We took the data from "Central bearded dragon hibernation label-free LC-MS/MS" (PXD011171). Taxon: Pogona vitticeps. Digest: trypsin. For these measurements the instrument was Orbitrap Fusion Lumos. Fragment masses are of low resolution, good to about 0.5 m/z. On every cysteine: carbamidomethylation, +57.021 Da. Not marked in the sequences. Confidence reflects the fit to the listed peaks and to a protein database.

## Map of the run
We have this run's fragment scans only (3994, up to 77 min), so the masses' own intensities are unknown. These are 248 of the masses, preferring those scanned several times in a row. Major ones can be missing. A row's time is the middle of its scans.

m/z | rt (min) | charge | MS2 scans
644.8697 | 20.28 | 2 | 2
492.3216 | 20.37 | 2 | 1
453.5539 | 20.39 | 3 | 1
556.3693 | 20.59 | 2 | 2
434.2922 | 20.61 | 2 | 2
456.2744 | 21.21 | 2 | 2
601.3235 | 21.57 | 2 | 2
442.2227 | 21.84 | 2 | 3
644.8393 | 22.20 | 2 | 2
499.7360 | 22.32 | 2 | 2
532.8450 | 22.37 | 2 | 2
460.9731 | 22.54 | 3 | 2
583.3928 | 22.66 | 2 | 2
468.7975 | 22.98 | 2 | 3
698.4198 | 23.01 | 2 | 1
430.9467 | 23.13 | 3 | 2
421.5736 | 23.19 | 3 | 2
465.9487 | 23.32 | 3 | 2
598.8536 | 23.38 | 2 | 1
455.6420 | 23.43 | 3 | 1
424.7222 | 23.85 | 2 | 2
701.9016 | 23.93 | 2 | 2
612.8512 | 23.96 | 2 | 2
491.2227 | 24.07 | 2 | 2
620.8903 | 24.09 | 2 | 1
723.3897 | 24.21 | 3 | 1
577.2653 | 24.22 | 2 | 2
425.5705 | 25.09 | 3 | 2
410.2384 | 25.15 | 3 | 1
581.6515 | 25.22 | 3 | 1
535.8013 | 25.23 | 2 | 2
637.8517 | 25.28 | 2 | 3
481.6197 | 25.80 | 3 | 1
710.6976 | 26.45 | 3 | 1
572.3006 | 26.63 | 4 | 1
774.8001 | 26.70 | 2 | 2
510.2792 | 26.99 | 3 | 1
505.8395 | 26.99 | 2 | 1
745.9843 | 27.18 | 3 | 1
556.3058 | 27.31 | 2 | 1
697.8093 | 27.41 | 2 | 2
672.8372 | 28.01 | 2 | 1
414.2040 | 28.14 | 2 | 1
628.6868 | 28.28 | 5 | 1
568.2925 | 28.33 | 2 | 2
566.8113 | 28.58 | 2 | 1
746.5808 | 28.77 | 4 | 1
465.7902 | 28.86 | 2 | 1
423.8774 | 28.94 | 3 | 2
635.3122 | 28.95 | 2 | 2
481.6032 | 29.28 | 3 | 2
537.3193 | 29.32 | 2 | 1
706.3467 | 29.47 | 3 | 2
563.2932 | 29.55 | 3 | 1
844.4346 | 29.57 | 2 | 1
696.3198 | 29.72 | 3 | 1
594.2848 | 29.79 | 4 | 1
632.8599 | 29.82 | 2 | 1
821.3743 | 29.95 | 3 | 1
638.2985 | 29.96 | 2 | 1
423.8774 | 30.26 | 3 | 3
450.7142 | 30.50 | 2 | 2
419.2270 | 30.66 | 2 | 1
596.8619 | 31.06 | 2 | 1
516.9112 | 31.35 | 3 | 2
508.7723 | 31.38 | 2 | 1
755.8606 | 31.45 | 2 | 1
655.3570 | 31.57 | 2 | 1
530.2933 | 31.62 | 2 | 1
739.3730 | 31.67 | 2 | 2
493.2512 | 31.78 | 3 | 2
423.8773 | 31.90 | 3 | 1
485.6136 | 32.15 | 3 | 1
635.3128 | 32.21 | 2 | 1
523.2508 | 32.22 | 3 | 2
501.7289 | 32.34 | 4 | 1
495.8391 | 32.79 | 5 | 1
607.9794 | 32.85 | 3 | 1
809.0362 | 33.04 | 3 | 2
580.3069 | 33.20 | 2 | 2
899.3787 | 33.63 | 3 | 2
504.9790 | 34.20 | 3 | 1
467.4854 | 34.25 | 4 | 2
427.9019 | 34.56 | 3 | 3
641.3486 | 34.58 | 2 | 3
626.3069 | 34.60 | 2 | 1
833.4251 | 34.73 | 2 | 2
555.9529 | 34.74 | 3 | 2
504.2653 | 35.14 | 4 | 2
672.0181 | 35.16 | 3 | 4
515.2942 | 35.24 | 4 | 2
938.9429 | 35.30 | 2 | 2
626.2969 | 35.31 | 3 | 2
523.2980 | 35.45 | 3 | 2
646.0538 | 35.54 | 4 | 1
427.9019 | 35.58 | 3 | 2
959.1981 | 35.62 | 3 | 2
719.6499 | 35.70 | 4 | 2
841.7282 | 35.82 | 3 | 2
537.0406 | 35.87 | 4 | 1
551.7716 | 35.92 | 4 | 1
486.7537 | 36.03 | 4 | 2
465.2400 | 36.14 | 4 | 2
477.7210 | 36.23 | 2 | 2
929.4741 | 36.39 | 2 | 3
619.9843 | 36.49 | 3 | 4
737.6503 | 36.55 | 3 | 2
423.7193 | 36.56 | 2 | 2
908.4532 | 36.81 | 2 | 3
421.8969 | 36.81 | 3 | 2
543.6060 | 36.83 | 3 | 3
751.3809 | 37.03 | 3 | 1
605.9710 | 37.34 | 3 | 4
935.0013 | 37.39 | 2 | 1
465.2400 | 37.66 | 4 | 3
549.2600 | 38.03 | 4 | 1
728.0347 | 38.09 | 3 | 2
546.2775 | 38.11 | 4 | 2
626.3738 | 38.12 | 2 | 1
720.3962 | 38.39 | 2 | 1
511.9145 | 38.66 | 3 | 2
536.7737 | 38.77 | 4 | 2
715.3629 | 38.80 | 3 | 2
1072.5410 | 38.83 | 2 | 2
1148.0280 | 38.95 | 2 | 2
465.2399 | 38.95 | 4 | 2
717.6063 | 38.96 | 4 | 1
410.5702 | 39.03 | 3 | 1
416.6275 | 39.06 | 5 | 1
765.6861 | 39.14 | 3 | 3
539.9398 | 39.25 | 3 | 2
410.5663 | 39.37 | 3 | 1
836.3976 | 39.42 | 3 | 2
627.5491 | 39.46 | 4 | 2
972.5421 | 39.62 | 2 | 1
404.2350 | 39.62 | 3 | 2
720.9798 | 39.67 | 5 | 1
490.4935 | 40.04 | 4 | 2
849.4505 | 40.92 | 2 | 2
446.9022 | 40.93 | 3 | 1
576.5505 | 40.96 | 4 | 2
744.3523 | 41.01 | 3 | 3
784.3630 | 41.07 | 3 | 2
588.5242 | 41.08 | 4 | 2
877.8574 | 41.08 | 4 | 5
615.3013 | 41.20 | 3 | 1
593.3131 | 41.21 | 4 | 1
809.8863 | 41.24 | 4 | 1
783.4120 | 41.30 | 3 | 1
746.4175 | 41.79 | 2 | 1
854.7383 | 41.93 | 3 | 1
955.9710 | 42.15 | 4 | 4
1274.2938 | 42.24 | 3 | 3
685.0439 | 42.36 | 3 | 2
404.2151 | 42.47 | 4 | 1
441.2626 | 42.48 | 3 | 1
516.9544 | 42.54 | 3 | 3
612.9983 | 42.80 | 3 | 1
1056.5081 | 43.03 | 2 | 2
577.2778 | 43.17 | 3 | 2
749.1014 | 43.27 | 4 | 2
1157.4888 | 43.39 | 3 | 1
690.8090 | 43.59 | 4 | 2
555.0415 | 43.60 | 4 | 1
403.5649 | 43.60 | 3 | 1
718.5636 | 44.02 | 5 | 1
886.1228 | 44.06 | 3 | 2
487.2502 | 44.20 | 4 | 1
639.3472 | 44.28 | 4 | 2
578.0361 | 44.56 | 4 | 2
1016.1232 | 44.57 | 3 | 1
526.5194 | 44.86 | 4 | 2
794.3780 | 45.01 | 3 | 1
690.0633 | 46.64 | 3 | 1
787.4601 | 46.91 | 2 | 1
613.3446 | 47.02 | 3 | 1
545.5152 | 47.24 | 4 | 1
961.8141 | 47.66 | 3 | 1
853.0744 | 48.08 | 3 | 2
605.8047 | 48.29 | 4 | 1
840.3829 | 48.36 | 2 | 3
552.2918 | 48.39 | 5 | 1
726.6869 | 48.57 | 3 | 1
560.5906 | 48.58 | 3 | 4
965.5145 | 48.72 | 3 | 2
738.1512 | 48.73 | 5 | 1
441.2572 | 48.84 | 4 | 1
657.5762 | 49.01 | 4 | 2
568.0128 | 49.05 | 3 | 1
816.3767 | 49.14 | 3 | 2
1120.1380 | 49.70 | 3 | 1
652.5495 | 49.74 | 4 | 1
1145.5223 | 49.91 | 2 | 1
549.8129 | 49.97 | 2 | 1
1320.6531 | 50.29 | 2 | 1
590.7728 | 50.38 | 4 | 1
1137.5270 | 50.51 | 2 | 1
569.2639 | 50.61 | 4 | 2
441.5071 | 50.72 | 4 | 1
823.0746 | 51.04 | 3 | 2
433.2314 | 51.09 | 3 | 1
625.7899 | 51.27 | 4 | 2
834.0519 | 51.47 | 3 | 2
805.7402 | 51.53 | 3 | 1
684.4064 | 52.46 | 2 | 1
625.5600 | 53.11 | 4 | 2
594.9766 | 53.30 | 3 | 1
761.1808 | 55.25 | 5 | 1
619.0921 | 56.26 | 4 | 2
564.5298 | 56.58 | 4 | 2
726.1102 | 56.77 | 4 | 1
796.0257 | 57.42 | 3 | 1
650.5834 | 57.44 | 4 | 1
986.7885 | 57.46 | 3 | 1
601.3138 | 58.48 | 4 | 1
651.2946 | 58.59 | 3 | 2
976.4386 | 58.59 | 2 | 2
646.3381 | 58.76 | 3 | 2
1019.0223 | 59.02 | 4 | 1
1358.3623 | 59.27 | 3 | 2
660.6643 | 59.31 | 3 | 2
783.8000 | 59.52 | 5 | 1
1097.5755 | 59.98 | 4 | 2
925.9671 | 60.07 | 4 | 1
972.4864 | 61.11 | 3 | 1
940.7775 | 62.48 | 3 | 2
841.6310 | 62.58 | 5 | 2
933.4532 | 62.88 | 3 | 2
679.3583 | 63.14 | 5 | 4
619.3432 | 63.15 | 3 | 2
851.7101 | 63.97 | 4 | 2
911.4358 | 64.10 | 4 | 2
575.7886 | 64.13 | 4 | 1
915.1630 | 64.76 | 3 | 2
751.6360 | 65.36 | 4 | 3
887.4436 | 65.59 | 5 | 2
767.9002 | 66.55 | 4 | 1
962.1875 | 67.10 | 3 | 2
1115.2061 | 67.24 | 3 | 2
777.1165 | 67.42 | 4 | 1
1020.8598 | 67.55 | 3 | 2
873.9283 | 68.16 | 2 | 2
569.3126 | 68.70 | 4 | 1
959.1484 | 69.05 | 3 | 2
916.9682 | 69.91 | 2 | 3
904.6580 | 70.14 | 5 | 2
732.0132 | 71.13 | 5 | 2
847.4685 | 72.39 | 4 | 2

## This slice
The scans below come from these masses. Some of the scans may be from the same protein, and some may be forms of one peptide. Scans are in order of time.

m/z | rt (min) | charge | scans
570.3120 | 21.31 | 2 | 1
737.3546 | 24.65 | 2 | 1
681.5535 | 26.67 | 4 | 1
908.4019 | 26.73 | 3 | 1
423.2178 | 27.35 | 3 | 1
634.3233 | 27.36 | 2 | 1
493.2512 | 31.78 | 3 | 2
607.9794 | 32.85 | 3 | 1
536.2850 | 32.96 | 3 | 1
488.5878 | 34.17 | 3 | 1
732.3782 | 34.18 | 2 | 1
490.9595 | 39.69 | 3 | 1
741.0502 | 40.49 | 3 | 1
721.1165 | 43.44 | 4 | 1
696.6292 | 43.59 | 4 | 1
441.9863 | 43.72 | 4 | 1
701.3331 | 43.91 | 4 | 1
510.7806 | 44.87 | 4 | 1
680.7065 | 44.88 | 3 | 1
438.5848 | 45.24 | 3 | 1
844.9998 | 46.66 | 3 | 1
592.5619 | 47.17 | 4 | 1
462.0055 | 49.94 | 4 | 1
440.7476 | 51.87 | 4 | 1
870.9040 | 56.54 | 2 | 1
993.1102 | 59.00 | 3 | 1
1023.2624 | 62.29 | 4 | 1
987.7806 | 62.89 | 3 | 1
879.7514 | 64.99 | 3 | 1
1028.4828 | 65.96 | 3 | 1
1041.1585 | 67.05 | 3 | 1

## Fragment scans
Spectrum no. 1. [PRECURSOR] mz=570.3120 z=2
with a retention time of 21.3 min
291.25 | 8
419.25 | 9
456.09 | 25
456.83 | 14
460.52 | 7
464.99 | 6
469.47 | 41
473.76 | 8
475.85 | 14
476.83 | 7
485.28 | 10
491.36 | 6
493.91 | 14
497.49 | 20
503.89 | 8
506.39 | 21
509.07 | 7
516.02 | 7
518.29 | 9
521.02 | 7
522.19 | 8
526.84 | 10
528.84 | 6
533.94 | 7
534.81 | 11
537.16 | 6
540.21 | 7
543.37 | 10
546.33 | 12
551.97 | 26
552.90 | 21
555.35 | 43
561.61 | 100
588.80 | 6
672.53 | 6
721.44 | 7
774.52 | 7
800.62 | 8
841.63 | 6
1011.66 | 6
Ion assignments: no ion series assigned
ID: no confident match

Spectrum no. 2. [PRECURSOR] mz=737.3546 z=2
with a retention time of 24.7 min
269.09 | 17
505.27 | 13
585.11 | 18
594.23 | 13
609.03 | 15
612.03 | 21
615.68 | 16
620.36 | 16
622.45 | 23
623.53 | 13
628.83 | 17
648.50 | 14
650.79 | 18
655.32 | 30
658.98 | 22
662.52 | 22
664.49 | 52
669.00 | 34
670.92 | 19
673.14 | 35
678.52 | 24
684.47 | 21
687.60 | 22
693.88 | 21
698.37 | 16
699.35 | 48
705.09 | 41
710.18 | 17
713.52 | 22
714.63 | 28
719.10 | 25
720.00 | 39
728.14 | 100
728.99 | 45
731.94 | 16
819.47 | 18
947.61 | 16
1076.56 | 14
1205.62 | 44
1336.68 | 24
Ion assignments:
505.27,y4
620.36,y5 +D
819.47,y7 +AK
947.61,y8 +K
1076.56,y9 +E
1205.62,y10 +E
1336.68,y11 +M
669.00,y11++
269.09,b2 +HM
655.32,b5 +EEK
664.49,b11++
698.37,a6
728.14,prec-H2O++
ID: HMEEKAKDETQK
Estimated probability: 99%
Lower-ranked matches: none

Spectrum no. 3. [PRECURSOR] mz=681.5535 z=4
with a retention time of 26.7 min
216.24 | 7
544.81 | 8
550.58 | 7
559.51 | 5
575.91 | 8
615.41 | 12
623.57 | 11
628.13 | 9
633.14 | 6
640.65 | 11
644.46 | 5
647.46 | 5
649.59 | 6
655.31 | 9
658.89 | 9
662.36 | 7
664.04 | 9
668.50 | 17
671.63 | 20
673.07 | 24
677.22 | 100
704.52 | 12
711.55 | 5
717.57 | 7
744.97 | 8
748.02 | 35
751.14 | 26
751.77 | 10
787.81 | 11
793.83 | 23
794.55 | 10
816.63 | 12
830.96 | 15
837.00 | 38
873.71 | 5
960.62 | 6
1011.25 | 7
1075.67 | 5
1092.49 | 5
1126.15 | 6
Ion assignments:
575.91,y10++
704.52,y12++ +QE
748.02,y13++ +S
816.63,y14++ +H
544.81,y14+++
1011.25,y18++
1075.67,y19++ +E
717.57,y19+++
1126.15,y20++ +T
751.14,y20+++
793.83,y21+++ +K
837.00,y22+++ +E
216.24,b2 +SQ
1092.49,b10
615.41,b11++ +H
658.89,b12++ +S
830.96,b15++ +QES
640.65,y17+++ or y11++
668.50,b18+++ or y18-H2O+++
677.22,prec-H2O++++
ID: SQEKTETSSNHSQESGRETPCSTR
Estimated probability: 99%
Lower-ranked matches: none

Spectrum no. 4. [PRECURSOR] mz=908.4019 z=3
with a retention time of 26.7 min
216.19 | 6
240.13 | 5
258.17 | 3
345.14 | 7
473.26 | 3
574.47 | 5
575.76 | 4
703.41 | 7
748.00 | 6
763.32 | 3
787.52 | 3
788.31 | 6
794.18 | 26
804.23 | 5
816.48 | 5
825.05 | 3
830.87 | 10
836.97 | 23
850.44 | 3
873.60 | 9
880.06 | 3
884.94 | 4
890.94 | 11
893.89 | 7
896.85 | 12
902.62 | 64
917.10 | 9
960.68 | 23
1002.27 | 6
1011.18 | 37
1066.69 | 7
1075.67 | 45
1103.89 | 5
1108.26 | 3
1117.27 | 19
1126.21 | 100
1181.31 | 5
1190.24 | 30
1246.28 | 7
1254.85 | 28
The same neutral mass as scan 3, at another charge and at about the same time. The peaks in common include scan 3's y10++, y13++, y14++, y18++, y19++, y20++, y21+++ and y22+++.
Ion assignments:
575.76,y10++
748.00,y13++ +SQE
816.48,y14++ +H
873.60,y15++ +N
917.10,y16++ +S
960.68,y17++ +S
1011.18,y18++ +T
1075.67,y19++ +E
1126.21,y20++ +T
1190.24,y21++ +K
794.18,y21+++
1254.85,y22++ +E
836.97,y22+++
216.19,b2 +SQ
473.26,b4 +EK
574.47,b5 +T
804.23,b7 +ET
830.87,b15++
258.17,y2-H2O
1066.69,y19-H2O++
1117.27,y20-H2O++
902.62,prec-H2O+++
ID: SQEKTETSSNHSQESGRETPCSTR
Estimated probability: 99%
Lower-ranked matches: none

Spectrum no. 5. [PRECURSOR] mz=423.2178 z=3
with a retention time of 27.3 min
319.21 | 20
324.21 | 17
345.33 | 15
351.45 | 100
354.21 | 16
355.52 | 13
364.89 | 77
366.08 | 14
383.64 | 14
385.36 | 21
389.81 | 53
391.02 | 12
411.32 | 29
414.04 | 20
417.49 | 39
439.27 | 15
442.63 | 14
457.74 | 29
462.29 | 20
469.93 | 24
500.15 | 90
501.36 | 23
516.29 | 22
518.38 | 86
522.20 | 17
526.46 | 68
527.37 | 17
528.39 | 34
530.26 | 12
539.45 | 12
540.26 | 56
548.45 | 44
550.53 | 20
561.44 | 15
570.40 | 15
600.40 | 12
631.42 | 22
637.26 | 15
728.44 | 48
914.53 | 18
Ion assignments:
518.38,y5
631.42,y6 +I
728.44,y7 +P
364.89,y7++
914.53,y9 +GE
457.74,y9++
526.46,y10++ +H
351.45,y10+++
389.81,y11+++ +D
354.21,b3 +TDH
411.32,b4 +G
540.26,b5 +E
637.26,b6 +P
319.21,b6++
561.44,b11++
522.20,b5-H2O
417.49,prec-H2O+++
ID: TDHGEPIGRGTK
Estimated probability: 99%
Lower-ranked matches: none

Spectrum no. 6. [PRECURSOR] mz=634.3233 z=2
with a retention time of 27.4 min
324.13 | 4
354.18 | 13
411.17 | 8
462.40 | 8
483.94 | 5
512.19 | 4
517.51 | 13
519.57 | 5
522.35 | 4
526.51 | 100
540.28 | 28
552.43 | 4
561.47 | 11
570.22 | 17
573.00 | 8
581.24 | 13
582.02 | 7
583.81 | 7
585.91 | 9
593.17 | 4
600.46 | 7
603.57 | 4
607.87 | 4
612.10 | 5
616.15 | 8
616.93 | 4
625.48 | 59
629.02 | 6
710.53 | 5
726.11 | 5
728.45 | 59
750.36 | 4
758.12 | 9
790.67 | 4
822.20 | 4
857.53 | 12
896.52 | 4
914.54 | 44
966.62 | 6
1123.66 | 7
The same neutral mass as scan 5, at another charge and at about the same time. Recurring here: that scan's b3, b4, b5, b11++, y7, y9 and y10++.
Ion assignments:
728.45,y7
857.53,y8 +E
914.54,y9 +G
526.51,y10++ +H
583.81,y11++ +D
354.18,b3 +TDH
411.17,b4 +G
540.28,b5 +E
750.36,b7 +PI
561.47,b11++
710.53,y7-H2O
896.52,y9-H2O
517.51,y10-H2O++
522.35,b5-H2O
512.19,a5
625.48,prec-H2O++
ID: TDHGEPIGRGTK
Estimated probability: 99%
Lower-ranked matches: none

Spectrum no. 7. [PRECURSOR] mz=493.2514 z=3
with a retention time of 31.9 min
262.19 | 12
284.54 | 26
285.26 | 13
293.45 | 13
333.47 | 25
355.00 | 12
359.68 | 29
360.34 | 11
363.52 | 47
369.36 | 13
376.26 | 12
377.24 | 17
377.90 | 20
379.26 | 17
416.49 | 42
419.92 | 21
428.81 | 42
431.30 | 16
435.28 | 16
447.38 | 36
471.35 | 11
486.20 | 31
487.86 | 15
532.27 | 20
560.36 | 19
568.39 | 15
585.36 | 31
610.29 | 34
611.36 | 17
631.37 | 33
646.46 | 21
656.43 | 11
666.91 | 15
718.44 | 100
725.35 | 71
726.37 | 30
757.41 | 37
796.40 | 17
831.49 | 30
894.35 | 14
Ion assignments:
262.19,y2 +DK
376.26,y3 +N
610.29,y5 +YA
725.35,y6 +D
363.52,y6++
796.40,y7 +A
379.26,y10+++ +KNP
646.46,y11++ +R
431.30,y11+++
471.35,b4
585.36,b5 +N
293.45,b5++
377.24,b7++ +PA
447.38,y8++ or y4
568.39,y10++ or b5-NH3
611.36,y5 iso1
726.37,y6 iso1
ID: SVRKNPADYANDK
Estimated probability: 99%
Lower-ranked matches: none

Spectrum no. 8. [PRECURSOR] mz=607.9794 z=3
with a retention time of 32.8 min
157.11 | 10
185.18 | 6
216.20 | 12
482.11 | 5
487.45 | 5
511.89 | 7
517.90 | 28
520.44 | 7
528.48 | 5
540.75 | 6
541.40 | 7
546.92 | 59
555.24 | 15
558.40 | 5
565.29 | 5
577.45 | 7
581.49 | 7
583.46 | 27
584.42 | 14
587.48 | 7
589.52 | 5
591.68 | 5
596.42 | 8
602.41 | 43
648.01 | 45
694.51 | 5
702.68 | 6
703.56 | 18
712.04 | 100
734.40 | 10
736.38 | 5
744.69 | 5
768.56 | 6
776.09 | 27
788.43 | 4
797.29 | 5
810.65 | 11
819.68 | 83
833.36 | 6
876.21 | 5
Ion assignments:
734.40,y6
583.46,y10++
648.01,y11++ +E
712.04,y12++ +Q
776.09,y13++ +K
819.68,y14++ +S
546.92,y14+++
876.21,y15++ +L
185.18,b2 +AL
810.65,y14-H2O++
157.11,a2 or y1-H2O
517.90,y9++ or y13+++
602.41,prec-H2O+++
ID: ALSKQEMQTATSQRSR
Estimated probability: 99%
Lower-ranked matches: none

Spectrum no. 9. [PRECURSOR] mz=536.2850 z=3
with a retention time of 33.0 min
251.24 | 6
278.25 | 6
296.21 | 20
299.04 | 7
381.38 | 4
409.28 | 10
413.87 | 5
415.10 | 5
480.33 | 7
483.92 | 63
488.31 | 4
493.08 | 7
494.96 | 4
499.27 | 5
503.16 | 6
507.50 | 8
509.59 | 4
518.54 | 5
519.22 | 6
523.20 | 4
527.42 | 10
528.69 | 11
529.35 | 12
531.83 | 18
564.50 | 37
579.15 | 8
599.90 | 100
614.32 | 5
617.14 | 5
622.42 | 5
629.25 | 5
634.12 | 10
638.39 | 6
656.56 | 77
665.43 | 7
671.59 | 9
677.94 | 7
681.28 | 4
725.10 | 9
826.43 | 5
Ion assignments:
519.22,y5
528.69,y11++
564.50,y12++ +A
599.90,y13++ +A
656.56,y14++ +L
725.10,y15++ +H
483.92,y15+++
296.21,b3 +SAH
409.28,b4 +L
480.33,b5 +A
622.42,b7 +AA
278.25,b3-H2O
ID: SAHLAAAAAPAREASGR
Estimated probability: 90%
Lower-ranked matches: none

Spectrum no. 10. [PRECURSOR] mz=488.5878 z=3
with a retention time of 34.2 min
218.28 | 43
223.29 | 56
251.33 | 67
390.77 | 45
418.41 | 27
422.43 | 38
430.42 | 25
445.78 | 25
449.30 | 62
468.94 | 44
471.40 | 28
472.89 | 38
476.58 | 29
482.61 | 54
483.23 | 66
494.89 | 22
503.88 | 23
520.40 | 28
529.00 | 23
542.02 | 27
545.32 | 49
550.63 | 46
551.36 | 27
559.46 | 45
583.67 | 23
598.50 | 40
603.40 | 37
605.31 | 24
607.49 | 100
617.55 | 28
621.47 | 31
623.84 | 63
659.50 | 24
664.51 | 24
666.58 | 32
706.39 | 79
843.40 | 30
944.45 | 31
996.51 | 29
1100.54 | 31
Ion assignments:
218.28,y2 +AK
476.58,y4 +EE
605.31,y5 +E
706.39,y6 +T
843.40,y7 +H
422.43,y7++
944.45,y8 +T
472.89,y8++
1100.54,y10 +GV
607.49,y11++ +I
251.33,b2 +HL
520.40,b5 +IGV
621.47,b6 +T
430.42,b8++ +HT
494.89,b9++ +E
559.46,b10++ +E
623.84,b11++ +E
659.50,b12++ +A
542.02,y10-H2O++
223.29,a2
550.63,y10++ or b10-H2O++
482.61,prec-H2O+++
ID: HLIGVTHTEEEAK
Estimated probability: 99%
Lower-ranked matches: none

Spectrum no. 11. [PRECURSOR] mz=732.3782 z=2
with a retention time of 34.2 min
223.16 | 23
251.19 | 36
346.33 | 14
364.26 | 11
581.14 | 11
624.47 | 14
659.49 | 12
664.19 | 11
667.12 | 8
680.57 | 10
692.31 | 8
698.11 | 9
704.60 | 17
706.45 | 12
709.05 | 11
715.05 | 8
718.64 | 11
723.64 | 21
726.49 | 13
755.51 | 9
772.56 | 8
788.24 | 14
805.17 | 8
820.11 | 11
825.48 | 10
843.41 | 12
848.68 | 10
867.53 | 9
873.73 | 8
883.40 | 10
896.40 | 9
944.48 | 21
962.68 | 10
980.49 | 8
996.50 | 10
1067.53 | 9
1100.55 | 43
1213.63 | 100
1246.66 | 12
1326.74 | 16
Same neutral mass as scan 10, at another charge and at about the same time. The peaks in common include scan 10's b2, b12++, y6, y7, y8 and y10.
Ion assignments:
706.45,y6
843.41,y7 +H
944.48,y8 +T
1100.55,y10 +GV
1213.63,y11 +I
1326.74,y12 +L
251.19,b2 +HL
364.26,b3 +I
1246.66,b11
659.49,b12++ +A
825.48,y7-H2O
346.33,b3-H2O
223.16,a2
723.64,prec-H2O++
ID: HLIGVTHTEEEAK
Estimated probability: 99%
Lower-ranked matches: none

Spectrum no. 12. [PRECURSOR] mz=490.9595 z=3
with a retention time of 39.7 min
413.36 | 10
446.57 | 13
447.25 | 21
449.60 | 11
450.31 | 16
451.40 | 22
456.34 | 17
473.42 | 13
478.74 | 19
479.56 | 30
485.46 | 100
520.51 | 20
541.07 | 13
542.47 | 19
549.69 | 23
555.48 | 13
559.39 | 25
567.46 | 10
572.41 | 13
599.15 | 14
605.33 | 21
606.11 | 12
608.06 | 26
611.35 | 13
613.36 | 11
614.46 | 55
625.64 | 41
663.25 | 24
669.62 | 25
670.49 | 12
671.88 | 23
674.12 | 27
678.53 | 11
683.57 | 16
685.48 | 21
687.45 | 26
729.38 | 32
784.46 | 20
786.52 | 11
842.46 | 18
Ion assignments:
559.39,y5
687.45,y6 +K
786.52,y7 +V
450.31,y8++ +L
608.06,y11++ +DLS
671.88,y12++ +Q
572.41,b5
685.48,b6 +L
784.46,b7 +V
599.15,b11++ or y11-H2O++
ID: KQDLSLVKNAVQK
Estimated probability: 99%
Lower-ranked matches: none

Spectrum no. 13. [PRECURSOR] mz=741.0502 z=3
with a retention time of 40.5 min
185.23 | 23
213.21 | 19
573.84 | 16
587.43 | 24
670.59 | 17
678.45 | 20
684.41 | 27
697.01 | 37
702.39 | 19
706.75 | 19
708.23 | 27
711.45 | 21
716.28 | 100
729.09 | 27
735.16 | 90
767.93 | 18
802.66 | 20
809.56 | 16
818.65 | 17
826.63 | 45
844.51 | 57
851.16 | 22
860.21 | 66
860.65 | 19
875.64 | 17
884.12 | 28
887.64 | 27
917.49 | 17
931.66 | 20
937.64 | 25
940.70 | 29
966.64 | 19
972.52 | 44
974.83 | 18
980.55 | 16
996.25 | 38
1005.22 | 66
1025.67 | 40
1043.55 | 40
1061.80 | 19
Ion assignments:
587.43,y5
716.28,y6 +E
844.51,y7 +Q
972.52,y8 +Q
1043.55,y9 +A
826.63,y14++
884.12,y15++ +D
940.70,y16++ +L
1005.22,y17++ +E
670.59,y17+++
1061.80,y18++ +L
708.23,y18+++
213.21,b2 +VL
185.23,a2
735.16,prec-H2O+++
ID: VLELDHKNTQAQQELNNAR
Estimated probability: 99%
Lower-ranked matches: none

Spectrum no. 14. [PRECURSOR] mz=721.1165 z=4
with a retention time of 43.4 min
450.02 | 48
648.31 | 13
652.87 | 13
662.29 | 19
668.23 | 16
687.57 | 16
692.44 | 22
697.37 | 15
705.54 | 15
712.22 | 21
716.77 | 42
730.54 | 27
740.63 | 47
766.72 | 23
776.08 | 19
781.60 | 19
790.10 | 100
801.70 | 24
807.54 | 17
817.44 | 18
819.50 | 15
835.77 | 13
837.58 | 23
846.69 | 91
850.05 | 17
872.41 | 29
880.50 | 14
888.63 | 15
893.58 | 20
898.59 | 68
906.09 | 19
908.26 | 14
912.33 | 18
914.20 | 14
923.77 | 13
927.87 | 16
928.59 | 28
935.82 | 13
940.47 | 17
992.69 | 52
Ion assignments:
730.54,y7
801.70,y8 +A
898.59,y9 +P
450.02,y9++
766.72,y14++
648.31,y18+++
940.47,b9
740.63,b14++
790.10,b15++ +V
846.69,b16++ +I
927.87,b17++ +Y
992.69,b18++ +E
807.54,b8-H2O
837.58,b16-H2O++ or y23+++
716.77,prec-H2O++++
ID: GGTRVQPEDGDHTEVIYEPATGRVIGK
Estimated probability: 99%
Lower-ranked matches: none

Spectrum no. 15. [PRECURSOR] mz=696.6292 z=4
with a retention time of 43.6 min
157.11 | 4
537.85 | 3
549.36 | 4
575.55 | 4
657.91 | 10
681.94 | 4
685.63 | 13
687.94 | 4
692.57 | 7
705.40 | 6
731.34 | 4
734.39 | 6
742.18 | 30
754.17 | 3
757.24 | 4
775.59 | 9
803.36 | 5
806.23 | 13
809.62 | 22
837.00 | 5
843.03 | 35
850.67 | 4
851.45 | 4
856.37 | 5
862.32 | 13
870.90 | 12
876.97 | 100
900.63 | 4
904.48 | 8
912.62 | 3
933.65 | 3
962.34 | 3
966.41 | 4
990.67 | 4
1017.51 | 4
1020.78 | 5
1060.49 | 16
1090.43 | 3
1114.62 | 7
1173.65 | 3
Ion assignments:
549.36,y4
705.40,y6 +GV
1017.51,y10
1114.62,y11 +P
685.63,y13++ +VR
742.18,y14++ +I
806.23,y15++ +K
537.85,y15+++
862.32,y16++ +L
575.55,y16+++
1020.78,y20++
775.59,y22+++ +QR
843.03,y24+++ +TT
876.97,y25+++ +T
1060.49,b11
1173.65,b12 +L
912.62,b18++
856.37,y8-NH3
ID: GVTTTQRGGSDLKIVRPGSPAGVTCIR
Estimated probability: 99%
Lower-ranked matches: none

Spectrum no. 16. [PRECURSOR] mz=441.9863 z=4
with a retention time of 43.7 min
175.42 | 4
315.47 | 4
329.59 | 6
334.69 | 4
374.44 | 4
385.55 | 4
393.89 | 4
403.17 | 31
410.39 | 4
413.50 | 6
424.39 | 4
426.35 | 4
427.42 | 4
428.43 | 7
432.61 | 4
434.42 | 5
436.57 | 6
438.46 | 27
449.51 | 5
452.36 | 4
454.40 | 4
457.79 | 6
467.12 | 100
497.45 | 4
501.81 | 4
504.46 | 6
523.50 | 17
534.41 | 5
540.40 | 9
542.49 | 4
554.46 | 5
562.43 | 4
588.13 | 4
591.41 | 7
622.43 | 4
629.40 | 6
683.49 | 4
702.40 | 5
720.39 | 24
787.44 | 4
Ion assignments:
403.17,y7++
438.46,y8++ +A
467.12,y9++ +G
523.50,y10++ +I
588.13,y11++ +E
428.43,b4
591.41,b5 +Y
720.39,b6 +E
410.39,b4-H2O
ID: DAKLYEIGAGTSEVRR
Estimated probability: 99%
Lower-ranked matches: none

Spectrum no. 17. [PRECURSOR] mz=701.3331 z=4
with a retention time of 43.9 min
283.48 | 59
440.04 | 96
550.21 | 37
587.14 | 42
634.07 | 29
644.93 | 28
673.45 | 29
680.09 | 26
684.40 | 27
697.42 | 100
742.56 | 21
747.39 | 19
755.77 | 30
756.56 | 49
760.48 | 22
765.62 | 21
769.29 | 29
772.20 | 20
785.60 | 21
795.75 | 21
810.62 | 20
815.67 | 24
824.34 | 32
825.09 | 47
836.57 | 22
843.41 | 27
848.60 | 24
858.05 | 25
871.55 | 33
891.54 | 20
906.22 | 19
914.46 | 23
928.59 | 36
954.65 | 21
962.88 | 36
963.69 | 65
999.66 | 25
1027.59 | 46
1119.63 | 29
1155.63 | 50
Ion assignments:
283.48,y4++
440.04,y7++ +TPD
634.07,y11++
755.77,y13++ +DE
824.34,y14++ +H
550.21,y14+++
644.93,y17+++ +GVQ
742.56,b6
871.55,b7 +E
928.59,b8 +G
1027.59,b9 +V
1155.63,b10 +Q
769.29,b13++ +HDE
962.88,b17++
1119.63,b20++ +TPD
843.41,a7
999.66,a9
ID: LPFREVEGVQHDESGEDTPDYRAR
Estimated probability: 90%
Lower-ranked matches: none

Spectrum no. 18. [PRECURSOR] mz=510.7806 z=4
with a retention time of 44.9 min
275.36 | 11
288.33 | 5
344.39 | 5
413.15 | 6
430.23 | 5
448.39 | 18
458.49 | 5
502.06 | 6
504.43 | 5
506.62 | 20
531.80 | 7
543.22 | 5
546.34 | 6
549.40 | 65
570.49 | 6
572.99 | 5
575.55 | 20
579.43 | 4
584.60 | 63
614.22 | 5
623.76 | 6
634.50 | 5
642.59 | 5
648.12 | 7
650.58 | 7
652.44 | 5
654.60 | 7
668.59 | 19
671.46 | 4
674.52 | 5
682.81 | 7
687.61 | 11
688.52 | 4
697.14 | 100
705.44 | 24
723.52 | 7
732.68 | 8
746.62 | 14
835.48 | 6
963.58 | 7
Compared with scan 15, this peptide measures about 743.39 Da lighter. Shared peaks include scan 15's y4 and y6. Moved by the same mass: that scan's b12 to 430.23 (b5 here).
Ion assignments:
288.33,y2 +IR
448.39,y3 +C
549.40,y4 +T
275.36,y4++
705.44,y6 +GV
963.58,y18++
430.23,b5
671.46,b7 +KI
584.60,b12++
668.59,b14++ +PA
697.14,b15++ +G
746.62,b16++ +V
575.55,b12-H2O++ or y16+++
506.62,prec-H2O++++
ID: GGSDLKIVRPGSPAGVTCIR
Estimated probability: 99%
Lower-ranked matches: none

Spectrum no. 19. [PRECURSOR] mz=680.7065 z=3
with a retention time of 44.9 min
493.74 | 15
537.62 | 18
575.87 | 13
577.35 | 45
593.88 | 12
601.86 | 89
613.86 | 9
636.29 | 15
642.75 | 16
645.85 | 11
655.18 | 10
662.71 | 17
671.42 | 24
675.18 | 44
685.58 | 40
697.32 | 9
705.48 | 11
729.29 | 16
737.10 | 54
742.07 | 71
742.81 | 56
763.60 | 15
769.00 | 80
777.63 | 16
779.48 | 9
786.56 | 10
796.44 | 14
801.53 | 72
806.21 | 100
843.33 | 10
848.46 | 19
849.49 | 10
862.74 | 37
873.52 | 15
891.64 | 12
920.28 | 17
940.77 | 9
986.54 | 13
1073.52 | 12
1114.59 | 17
Same neutral mass as scan 18, in a different charge state and at about the same time. Recurring here: scan 18's b7, b15++ and y6.
Ion assignments:
705.48,y6
873.52,y8 +PA
1114.59,y11 +PGS
636.29,y12++ +R
685.58,y13++ +V
742.07,y14++ +I
806.21,y15++ +K
862.74,y16++ +L
920.28,y17++ +D
613.86,y17+++
671.42,b7
697.32,b15++
ID: GGSDLKIVRPGSPAGVTCIR
Estimated probability: 99%
Lower-ranked matches: none

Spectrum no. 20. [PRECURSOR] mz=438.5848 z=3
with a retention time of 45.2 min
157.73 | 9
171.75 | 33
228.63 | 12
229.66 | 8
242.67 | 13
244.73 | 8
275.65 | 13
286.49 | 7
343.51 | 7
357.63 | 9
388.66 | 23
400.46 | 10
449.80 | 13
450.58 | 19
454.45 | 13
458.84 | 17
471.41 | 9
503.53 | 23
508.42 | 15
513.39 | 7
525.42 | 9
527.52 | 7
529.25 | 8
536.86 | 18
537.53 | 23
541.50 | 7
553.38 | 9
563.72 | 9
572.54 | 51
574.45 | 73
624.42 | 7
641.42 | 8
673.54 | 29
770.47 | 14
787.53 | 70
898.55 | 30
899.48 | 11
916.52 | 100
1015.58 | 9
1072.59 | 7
Ion assignments:
503.53,y4
574.45,y5 +A
673.54,y6 +V
787.53,y7 +N
916.52,y8 +E
458.84,y8++
1015.58,y9 +V
508.42,y9++
1072.59,y10 +G
536.86,y10++
572.54,y11++ +A
527.52,b6
641.42,b7 +N
449.80,y8-H2O++
624.42,b7-NH3
ID: GLAGVENVADLKK
Estimated probability: 99%
Lower-ranked matches: none

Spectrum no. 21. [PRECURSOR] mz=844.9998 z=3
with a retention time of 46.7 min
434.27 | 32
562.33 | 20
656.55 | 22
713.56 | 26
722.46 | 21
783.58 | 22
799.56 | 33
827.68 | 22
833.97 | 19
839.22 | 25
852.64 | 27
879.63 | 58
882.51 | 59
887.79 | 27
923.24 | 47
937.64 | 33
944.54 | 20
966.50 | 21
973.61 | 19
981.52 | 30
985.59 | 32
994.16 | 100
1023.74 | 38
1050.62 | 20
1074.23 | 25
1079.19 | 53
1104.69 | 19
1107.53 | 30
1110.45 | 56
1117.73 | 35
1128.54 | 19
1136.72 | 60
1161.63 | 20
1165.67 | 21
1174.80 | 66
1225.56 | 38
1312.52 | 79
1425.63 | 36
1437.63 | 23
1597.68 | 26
Ion assignments:
434.27,y3 +VCR
562.33,y4 +K
722.46,y5 +C
882.51,y6 +C
981.52,y7 +V
1110.45,y8 +E
1225.56,y9 +D
1312.52,y10 +S
1425.63,y11 +L
713.56,y11++
1597.68,y13 +GD
799.56,y13++
879.63,y14++ +C
994.16,y16++ +ND
1079.19,y18++ +GI
1136.72,y19++ +D
1050.62,y17++ or b18++
839.22,prec-H2O+++
ID: TCDGINDCGDLSDEVCCKVCR
Estimated probability: 99%
Lower-ranked matches: none

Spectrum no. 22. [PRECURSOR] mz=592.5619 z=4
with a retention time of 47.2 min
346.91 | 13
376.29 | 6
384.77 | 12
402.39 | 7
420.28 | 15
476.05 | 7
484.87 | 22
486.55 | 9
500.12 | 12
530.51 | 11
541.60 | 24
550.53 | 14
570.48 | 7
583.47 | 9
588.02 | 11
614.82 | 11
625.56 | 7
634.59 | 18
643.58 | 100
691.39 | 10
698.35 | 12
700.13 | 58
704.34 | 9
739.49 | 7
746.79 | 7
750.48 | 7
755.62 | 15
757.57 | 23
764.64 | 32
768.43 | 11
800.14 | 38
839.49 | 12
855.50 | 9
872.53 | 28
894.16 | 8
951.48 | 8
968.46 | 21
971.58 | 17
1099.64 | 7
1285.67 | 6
Ion assignments:
1099.64,y9
550.53,y9++
1285.67,y11 +AD
643.58,y11++
700.13,y12++ +I
757.57,y13++ +D
739.49,b6
839.49,y7-H2O
951.48,b8-H2O
746.79,b13-H2O++
634.59,y11-H2O++ or b11++
588.02,prec-H2O++++
ID: NLSTHWDDIADLEEAKKLLR
Estimated probability: 90%
Lower-ranked matches: none

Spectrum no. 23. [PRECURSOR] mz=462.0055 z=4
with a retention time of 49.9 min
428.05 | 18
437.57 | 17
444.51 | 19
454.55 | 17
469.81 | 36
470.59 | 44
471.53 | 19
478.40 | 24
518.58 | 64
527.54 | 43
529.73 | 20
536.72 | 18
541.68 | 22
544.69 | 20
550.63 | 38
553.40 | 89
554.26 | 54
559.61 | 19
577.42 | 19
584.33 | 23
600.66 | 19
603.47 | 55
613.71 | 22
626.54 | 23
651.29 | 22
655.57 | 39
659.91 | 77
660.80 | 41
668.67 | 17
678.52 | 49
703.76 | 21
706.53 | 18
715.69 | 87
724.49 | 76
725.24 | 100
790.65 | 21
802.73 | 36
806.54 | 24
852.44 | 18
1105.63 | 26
Relative to scan 20, the neutral mass is about 531.26 Da heavier. The peaks in common include that scan's b6. Moved by the same mass, divided by the ion's charge: scan 20's y5 to 1105.63 (y9 here), y8++ to 724.49 (y12++ here), y10++ to 802.73 (y14++ here).
Ion assignments:
550.63,y4
678.52,y5 +K
806.54,y6 +K
1105.63,y9 +ADL
553.40,y9++
659.91,y11++ +NV
724.49,y12++ +E
802.73,y14++ +GV
527.54,b6
584.33,b12++
ID: GLAGVENVADLKKNFNR
Estimated probability: 99%
Lower-ranked matches: none

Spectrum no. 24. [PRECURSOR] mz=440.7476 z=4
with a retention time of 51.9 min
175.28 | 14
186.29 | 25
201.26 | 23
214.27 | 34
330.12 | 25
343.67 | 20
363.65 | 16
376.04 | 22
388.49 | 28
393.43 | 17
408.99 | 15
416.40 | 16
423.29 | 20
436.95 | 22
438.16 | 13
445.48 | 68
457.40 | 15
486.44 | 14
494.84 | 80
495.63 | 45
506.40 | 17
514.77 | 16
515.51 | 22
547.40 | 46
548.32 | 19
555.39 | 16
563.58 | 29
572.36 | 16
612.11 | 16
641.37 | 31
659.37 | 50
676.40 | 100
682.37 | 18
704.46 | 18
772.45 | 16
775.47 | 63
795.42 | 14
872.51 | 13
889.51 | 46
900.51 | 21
Ion assignments:
175.28,y1 +R
416.40,y3 +IK
547.40,y4 +M
676.40,y5 +E
775.47,y6 +V
388.49,y6++
889.51,y7 +N
445.48,y7++
494.84,y8++ +V
457.40,b4
572.36,b5 +D
659.37,b6 +S
772.45,b7 +I
872.51,y7-NH3
555.39,b5-NH3
641.37,b6-H2O
548.32,y4 iso1
ID: NKTLDSIVNVEMIKR
Estimated probability: 99%
Lower-ranked matches: none

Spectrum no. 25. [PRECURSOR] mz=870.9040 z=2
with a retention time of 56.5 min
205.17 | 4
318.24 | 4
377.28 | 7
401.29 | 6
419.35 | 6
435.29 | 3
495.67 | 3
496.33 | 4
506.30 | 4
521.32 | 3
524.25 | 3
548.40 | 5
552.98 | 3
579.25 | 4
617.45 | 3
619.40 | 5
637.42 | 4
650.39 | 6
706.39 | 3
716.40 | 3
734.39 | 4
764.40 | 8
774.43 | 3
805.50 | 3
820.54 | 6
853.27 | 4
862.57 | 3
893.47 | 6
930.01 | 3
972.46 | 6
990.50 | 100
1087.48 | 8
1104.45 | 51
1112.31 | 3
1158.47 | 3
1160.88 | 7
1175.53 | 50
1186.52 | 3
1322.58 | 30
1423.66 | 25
Ion assignments:
377.28,y3 +AMR
579.25,y5 +SD
650.39,y6 +A
764.40,y7 +N
893.47,y8 +E
990.50,y9 +P
1104.45,y10 +N
552.98,y10++
1175.53,y11 +A
1322.58,y12 +F
1423.66,y13 +T
205.17,b2 +GF
318.24,b3 +I
419.35,b4 +T
637.42,b6 +FA
972.46,y9-H2O
1087.48,y10-NH3
1158.47,y11-NH3
401.29,b4-H2O
548.40,b5-H2O
619.40,b6-H2O
734.39,b7-NH3
820.54,a8
ID: GFITFANPENASDAMR
Estimated probability: 99%
Lower-ranked matches: none

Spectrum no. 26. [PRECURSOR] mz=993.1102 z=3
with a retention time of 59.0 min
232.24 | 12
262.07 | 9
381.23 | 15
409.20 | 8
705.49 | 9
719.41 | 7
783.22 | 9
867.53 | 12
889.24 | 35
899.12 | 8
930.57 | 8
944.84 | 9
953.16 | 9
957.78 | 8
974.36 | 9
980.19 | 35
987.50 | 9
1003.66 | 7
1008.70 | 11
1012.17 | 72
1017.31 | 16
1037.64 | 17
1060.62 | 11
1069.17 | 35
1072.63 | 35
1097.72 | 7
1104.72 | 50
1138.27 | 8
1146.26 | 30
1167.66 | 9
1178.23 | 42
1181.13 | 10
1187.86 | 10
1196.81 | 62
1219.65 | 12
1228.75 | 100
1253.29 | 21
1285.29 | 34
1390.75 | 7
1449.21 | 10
Ion assignments:
232.24,y2 +GR
719.41,y7
980.19,y9 +M[Oxidation]N
705.49,y13++
899.12,y17++
1012.17,y19++ +PE
1069.17,y20++ +N
1104.72,y21++ +A
1178.23,y22++ +F
1228.75,y23++ +T
1285.29,y24++ +I
974.36,y27+++ +FGF
262.07,b3 +GFG
409.20,b4 +F
1072.63,b20++
1003.66,y19-NH3++
1219.65,y23-H2O++
381.23,a4
ID: GFGFITFANPENASDAMRAM[Oxidation]NGESVDGR
Estimated probability: 65%
Lower-ranked matches: GFGFITFANPENASDAM[Oxidation]RAMNGESVDGR [25%]
The peaks do not settle the modification site.

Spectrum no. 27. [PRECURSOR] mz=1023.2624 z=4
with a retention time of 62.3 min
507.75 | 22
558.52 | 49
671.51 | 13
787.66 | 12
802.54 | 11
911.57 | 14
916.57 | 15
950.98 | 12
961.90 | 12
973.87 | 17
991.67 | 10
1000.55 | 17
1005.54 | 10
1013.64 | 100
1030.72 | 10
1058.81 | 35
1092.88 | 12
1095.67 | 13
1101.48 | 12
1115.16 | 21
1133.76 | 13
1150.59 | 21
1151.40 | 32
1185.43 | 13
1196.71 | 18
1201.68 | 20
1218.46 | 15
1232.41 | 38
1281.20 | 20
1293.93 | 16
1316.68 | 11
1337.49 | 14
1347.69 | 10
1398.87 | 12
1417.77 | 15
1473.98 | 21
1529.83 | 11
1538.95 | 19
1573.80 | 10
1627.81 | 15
Ion assignments:
558.52,y5
671.51,y6 +I
802.54,y7 +M
1013.64,y9 +PN
1201.68,y11 +GM
1316.68,y12 +D
1417.77,y13 +T
1627.81,y15 +PI
1347.69,b11
1573.80,b13 +LI
973.87,b16++ +NEE
1058.81,b18++ +LG
1115.16,b19++ +I
1150.59,b20++ +A
1232.41,b21++ +Y
1337.49,b23++ +PI
1473.98,b26++ +TDG
787.66,b13++ or b6
916.57,y8 or b7
ID: KPLRYEESTNELINEELGIAYPITDGMPNMIPQSAR
Estimated probability: 99%
Lower-ranked matches: none

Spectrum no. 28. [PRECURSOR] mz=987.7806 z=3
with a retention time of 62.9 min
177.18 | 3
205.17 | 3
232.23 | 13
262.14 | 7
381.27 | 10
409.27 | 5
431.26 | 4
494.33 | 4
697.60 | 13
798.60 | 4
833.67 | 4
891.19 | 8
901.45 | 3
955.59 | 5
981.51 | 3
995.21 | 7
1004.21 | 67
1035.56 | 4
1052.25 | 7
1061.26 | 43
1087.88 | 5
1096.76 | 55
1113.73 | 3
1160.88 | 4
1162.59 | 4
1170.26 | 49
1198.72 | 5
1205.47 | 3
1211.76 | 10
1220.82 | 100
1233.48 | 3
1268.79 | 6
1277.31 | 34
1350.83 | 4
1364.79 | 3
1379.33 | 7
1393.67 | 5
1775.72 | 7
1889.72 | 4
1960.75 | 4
Ion assignments:
232.23,y2 +GR
1393.67,y13
697.60,y13++
798.60,y15++ +SD
891.19,y17++ +NA
1004.21,y19++ +PE
1061.26,y20++ +N
1096.76,y21++ +A
1170.26,y22++ +F
1220.82,y23++ +T
1277.31,y24++ +I
1350.83,y25++ +F
1379.33,y26++ +G
205.17,b2 +GF
262.14,b3 +G
409.27,b4 +F
995.21,y19-H2O++
1052.25,y20-H2O++
1211.76,y23-H2O++
177.18,a2
381.27,a4
494.33,a5
ID: GFGFITFANPENASDAMRAMNGESVDGR
Estimated probability: 99%
Lower-ranked matches: none

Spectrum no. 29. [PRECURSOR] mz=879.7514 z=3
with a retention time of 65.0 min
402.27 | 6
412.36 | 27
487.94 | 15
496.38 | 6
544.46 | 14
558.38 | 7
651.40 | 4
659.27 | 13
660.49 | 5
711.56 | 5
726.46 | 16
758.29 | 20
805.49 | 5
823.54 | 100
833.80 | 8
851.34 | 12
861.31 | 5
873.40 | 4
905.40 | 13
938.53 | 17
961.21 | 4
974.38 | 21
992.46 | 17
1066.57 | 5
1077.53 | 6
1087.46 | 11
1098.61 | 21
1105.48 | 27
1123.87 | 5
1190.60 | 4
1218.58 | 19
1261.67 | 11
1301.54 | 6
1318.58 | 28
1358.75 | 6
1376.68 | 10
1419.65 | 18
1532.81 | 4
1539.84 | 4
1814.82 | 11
Ion assignments:
402.27,y3 +NLR
558.38,y5 +GV
726.46,y7 +PA
823.54,y8 +P
412.36,y8++
938.53,y9 +D
1098.61,y10 +C
1261.67,y11 +Y
1318.58,y12 +G
1419.65,y13 +T
1532.81,y14 +L
496.38,b5
659.27,b6 +Y
758.29,b7 +V
905.40,b8 +F
992.46,b9 +S
1105.48,b10 +L
1218.58,b11 +L
1376.68,b13 +TG
1539.84,b14 +Y
1814.82,b16 +CD
805.49,y8-H2O
974.38,b9-H2O
487.94,b9-H2O++
1087.46,b10-H2O
544.46,b10-H2O++
1358.75,b13-H2O
1077.53,a10
1190.60,a11
ID: HGGEDYVFSLLTGYCDPPAGVNLR
Estimated probability: 99%
Lower-ranked matches: none

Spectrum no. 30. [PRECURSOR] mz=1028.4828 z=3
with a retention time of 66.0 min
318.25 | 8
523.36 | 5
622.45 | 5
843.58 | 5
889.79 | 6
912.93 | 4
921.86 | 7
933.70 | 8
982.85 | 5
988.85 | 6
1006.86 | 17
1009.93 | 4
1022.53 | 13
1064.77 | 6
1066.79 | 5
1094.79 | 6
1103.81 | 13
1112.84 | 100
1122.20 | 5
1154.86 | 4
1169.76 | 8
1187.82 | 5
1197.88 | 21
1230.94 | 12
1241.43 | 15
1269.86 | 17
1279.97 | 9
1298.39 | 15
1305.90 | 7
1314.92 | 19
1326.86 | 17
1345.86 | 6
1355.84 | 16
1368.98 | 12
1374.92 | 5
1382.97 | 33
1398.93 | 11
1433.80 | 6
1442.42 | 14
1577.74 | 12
Ion assignments:
843.58,y8
1577.74,y15
889.79,y17++ +SL
622.45,y18+++ +S
1006.86,y19++ +F
1112.84,y21++ +PD
1197.88,y23++ +GL
1241.43,y24++ +S
1269.86,y25++ +G
1298.39,y26++ +G
1326.86,y27++ +G
1398.93,y29++ +SG
1442.42,y30++ +S
982.85,b22++
1103.81,y21-H2O++
1022.53,prec-H2O+++
ID: VTSSGGGGSGLPDFSSLGSSAREFFNFGSGSK
Estimated probability: 90%
Lower-ranked matches: none

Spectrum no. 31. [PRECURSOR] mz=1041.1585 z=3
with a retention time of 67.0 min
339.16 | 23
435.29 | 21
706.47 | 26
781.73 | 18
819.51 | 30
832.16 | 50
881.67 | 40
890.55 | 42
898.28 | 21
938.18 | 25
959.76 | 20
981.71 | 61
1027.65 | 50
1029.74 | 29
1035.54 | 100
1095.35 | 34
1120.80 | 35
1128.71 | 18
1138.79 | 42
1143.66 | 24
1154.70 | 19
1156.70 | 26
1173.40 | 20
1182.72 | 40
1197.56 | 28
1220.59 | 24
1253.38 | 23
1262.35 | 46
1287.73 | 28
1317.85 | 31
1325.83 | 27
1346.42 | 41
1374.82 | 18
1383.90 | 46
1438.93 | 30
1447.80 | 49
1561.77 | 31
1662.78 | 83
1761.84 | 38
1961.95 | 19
Ion assignments:
435.29,y3 +YPR
706.47,y6 +TAV
819.51,y7 +L
890.55,y8 +A
1027.65,y9 +H
1156.70,y10 +E
1287.73,y11 +M
1561.77,y13 +NC
781.73,y13++
1662.78,y14 +T
832.16,y14++
1761.84,y15 +V
881.67,y15++
938.18,y16++ +L
1961.95,y17 +S
981.71,y17++
1095.35,y19++ +NL
1138.79,y20++ +S
1262.35,y22++ +CS
1383.90,y24++ +DQ
1173.40,y21-H2O++
1253.38,y22-H2O++
1374.82,y24-H2O++
339.16,b3-NH3
959.76,y25-H2O+++ or y25-NH3+++
1447.80,y12 or y25++
1035.54,prec-H2O+++
ID: QVQDQCSSNLSLVTNCMEHALTAVYPR
Estimated probability: 99%
Lower-ranked matches: none

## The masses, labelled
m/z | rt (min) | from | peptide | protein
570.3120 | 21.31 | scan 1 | unknown | -
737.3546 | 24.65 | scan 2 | HMEEKAKDETQK | ATPAF1
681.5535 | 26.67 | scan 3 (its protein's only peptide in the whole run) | SQEKTETSSNHSQESGRETPCSTR | HOMER2 (rests on one peptide)
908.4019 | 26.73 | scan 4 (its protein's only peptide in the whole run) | SQEKTETSSNHSQESGRETPCSTR | HOMER2 (rests on one peptide)
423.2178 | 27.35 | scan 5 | TDHGEPIGRGTK | HSP90AB1
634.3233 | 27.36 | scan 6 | TDHGEPIGRGTK | HSP90AB1
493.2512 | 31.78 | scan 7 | SVRKNPADYANDK | UQCRQ
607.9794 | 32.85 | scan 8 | ALSKQEMQTATSQRSR | HNRNPA3
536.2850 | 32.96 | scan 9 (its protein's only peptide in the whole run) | SAHLAAAAAPAREASGR | SDHB (rests on one peptide)
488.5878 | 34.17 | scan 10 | HLIGVTHTEEEAK | CYC1
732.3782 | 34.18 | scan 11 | HLIGVTHTEEEAK | CYC1
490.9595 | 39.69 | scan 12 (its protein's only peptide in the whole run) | KQDLSLVKNAVQK | ATP6V1E1 (rests on one peptide)
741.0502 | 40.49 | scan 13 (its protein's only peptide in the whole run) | VLELDHKNTQAQQELNNAR | DNAJC7 (rests on one peptide)
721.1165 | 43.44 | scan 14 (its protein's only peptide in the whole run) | GGTRVQPEDGDHTEVIYEPATGRVIGK | ALDH9A1 (rests on one peptide)
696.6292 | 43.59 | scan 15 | GVTTTQRGGSDLKIVRPGSPAGVTCIR | FGA
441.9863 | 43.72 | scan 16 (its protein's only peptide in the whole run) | DAKLYEIGAGTSEVRR | IVD (rests on one peptide)
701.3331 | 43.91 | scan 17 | LPFREVEGVQHDESGEDTPDYRAR | FGA
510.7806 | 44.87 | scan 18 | GGSDLKIVRPGSPAGVTCIR | FGA
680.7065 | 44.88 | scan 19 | GGSDLKIVRPGSPAGVTCIR | FGA
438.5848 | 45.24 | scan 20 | GLAGVENVADLKK | PYGM
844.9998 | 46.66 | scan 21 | TCDGINDCGDLSDEVCCKVCR | CFI
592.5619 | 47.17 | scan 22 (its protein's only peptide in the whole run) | NLSTHWDDIADLEEAKKLLR | KATNAL1 (rests on one peptide)
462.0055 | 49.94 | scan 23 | GLAGVENVADLKKNFNR | PYGM
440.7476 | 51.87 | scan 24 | NKTLDSIVNVEMIKR | ATPAF1
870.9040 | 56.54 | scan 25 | GFITFANPENASDAMR | RNA-binding protein 3 (A0A6J0TXJ0)
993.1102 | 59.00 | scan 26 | GFGFITFANPENASDAMRAM[Oxidation]NGESVDGR (site uncertain) | RNA-binding protein 3 (A0A6J0TXJ0)
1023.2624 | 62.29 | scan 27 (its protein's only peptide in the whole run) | KPLRYEESTNELINEELGIAYPITDGMPNMIPQSAR | PYURF (rests on one peptide)
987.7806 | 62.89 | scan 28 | GFGFITFANPENASDAMRAMNGESVDGR | RNA-binding protein 3 (A0A6J0TXJ0)
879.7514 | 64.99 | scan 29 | HGGEDYVFSLLTGYCDPPAGVNLR | CYC1
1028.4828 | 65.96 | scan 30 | VTSSGGGGSGLPDFSSLGSSAREFFNFGSGSK | FGA
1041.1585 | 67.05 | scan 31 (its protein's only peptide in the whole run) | QVQDQCSSNLSLVTNCMEHALTAVYPR | Retinol dehydrogenase 16-like (A0A6J0SV08) (rests on one peptide)

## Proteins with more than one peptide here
- Scans 2 and 24: 2 peptides of ATP synthase mitochondrial F1 complex assembly factor 1 (ATPAF1, A0A6J0UV70). These scans cover residues 153-164 and 170-184 of its 359 residues.
- Scans 10, 11 and 29: 2 peptides of Cytochrome c1, heme protein, mitochondrial (CYC1, A0ABM5GD50). These scans cover residues 120-132 and 191-214 of its 312 residues.
- Scans 15, 17, 18, 19 and 30: 4 peptides of Fibrinogen alpha chain (FGA, A0A6J0SKZ0). These scans cover residues 304-330, 377-408 and 480-503 of its 755 residues.
- Scans 20 and 23: 2 peptides of Alpha-1,4 glucan phosphorylase (PYGM, A0A6J0UG01). These scans cover residues 18-34 of its 843 residues.
- Scans 25, 26 and 28: 2 peptides of RNA-binding protein 3 (LOC110081131, A0A6J0TXJ0). These scans cover residues 48-75 of its 152 residues.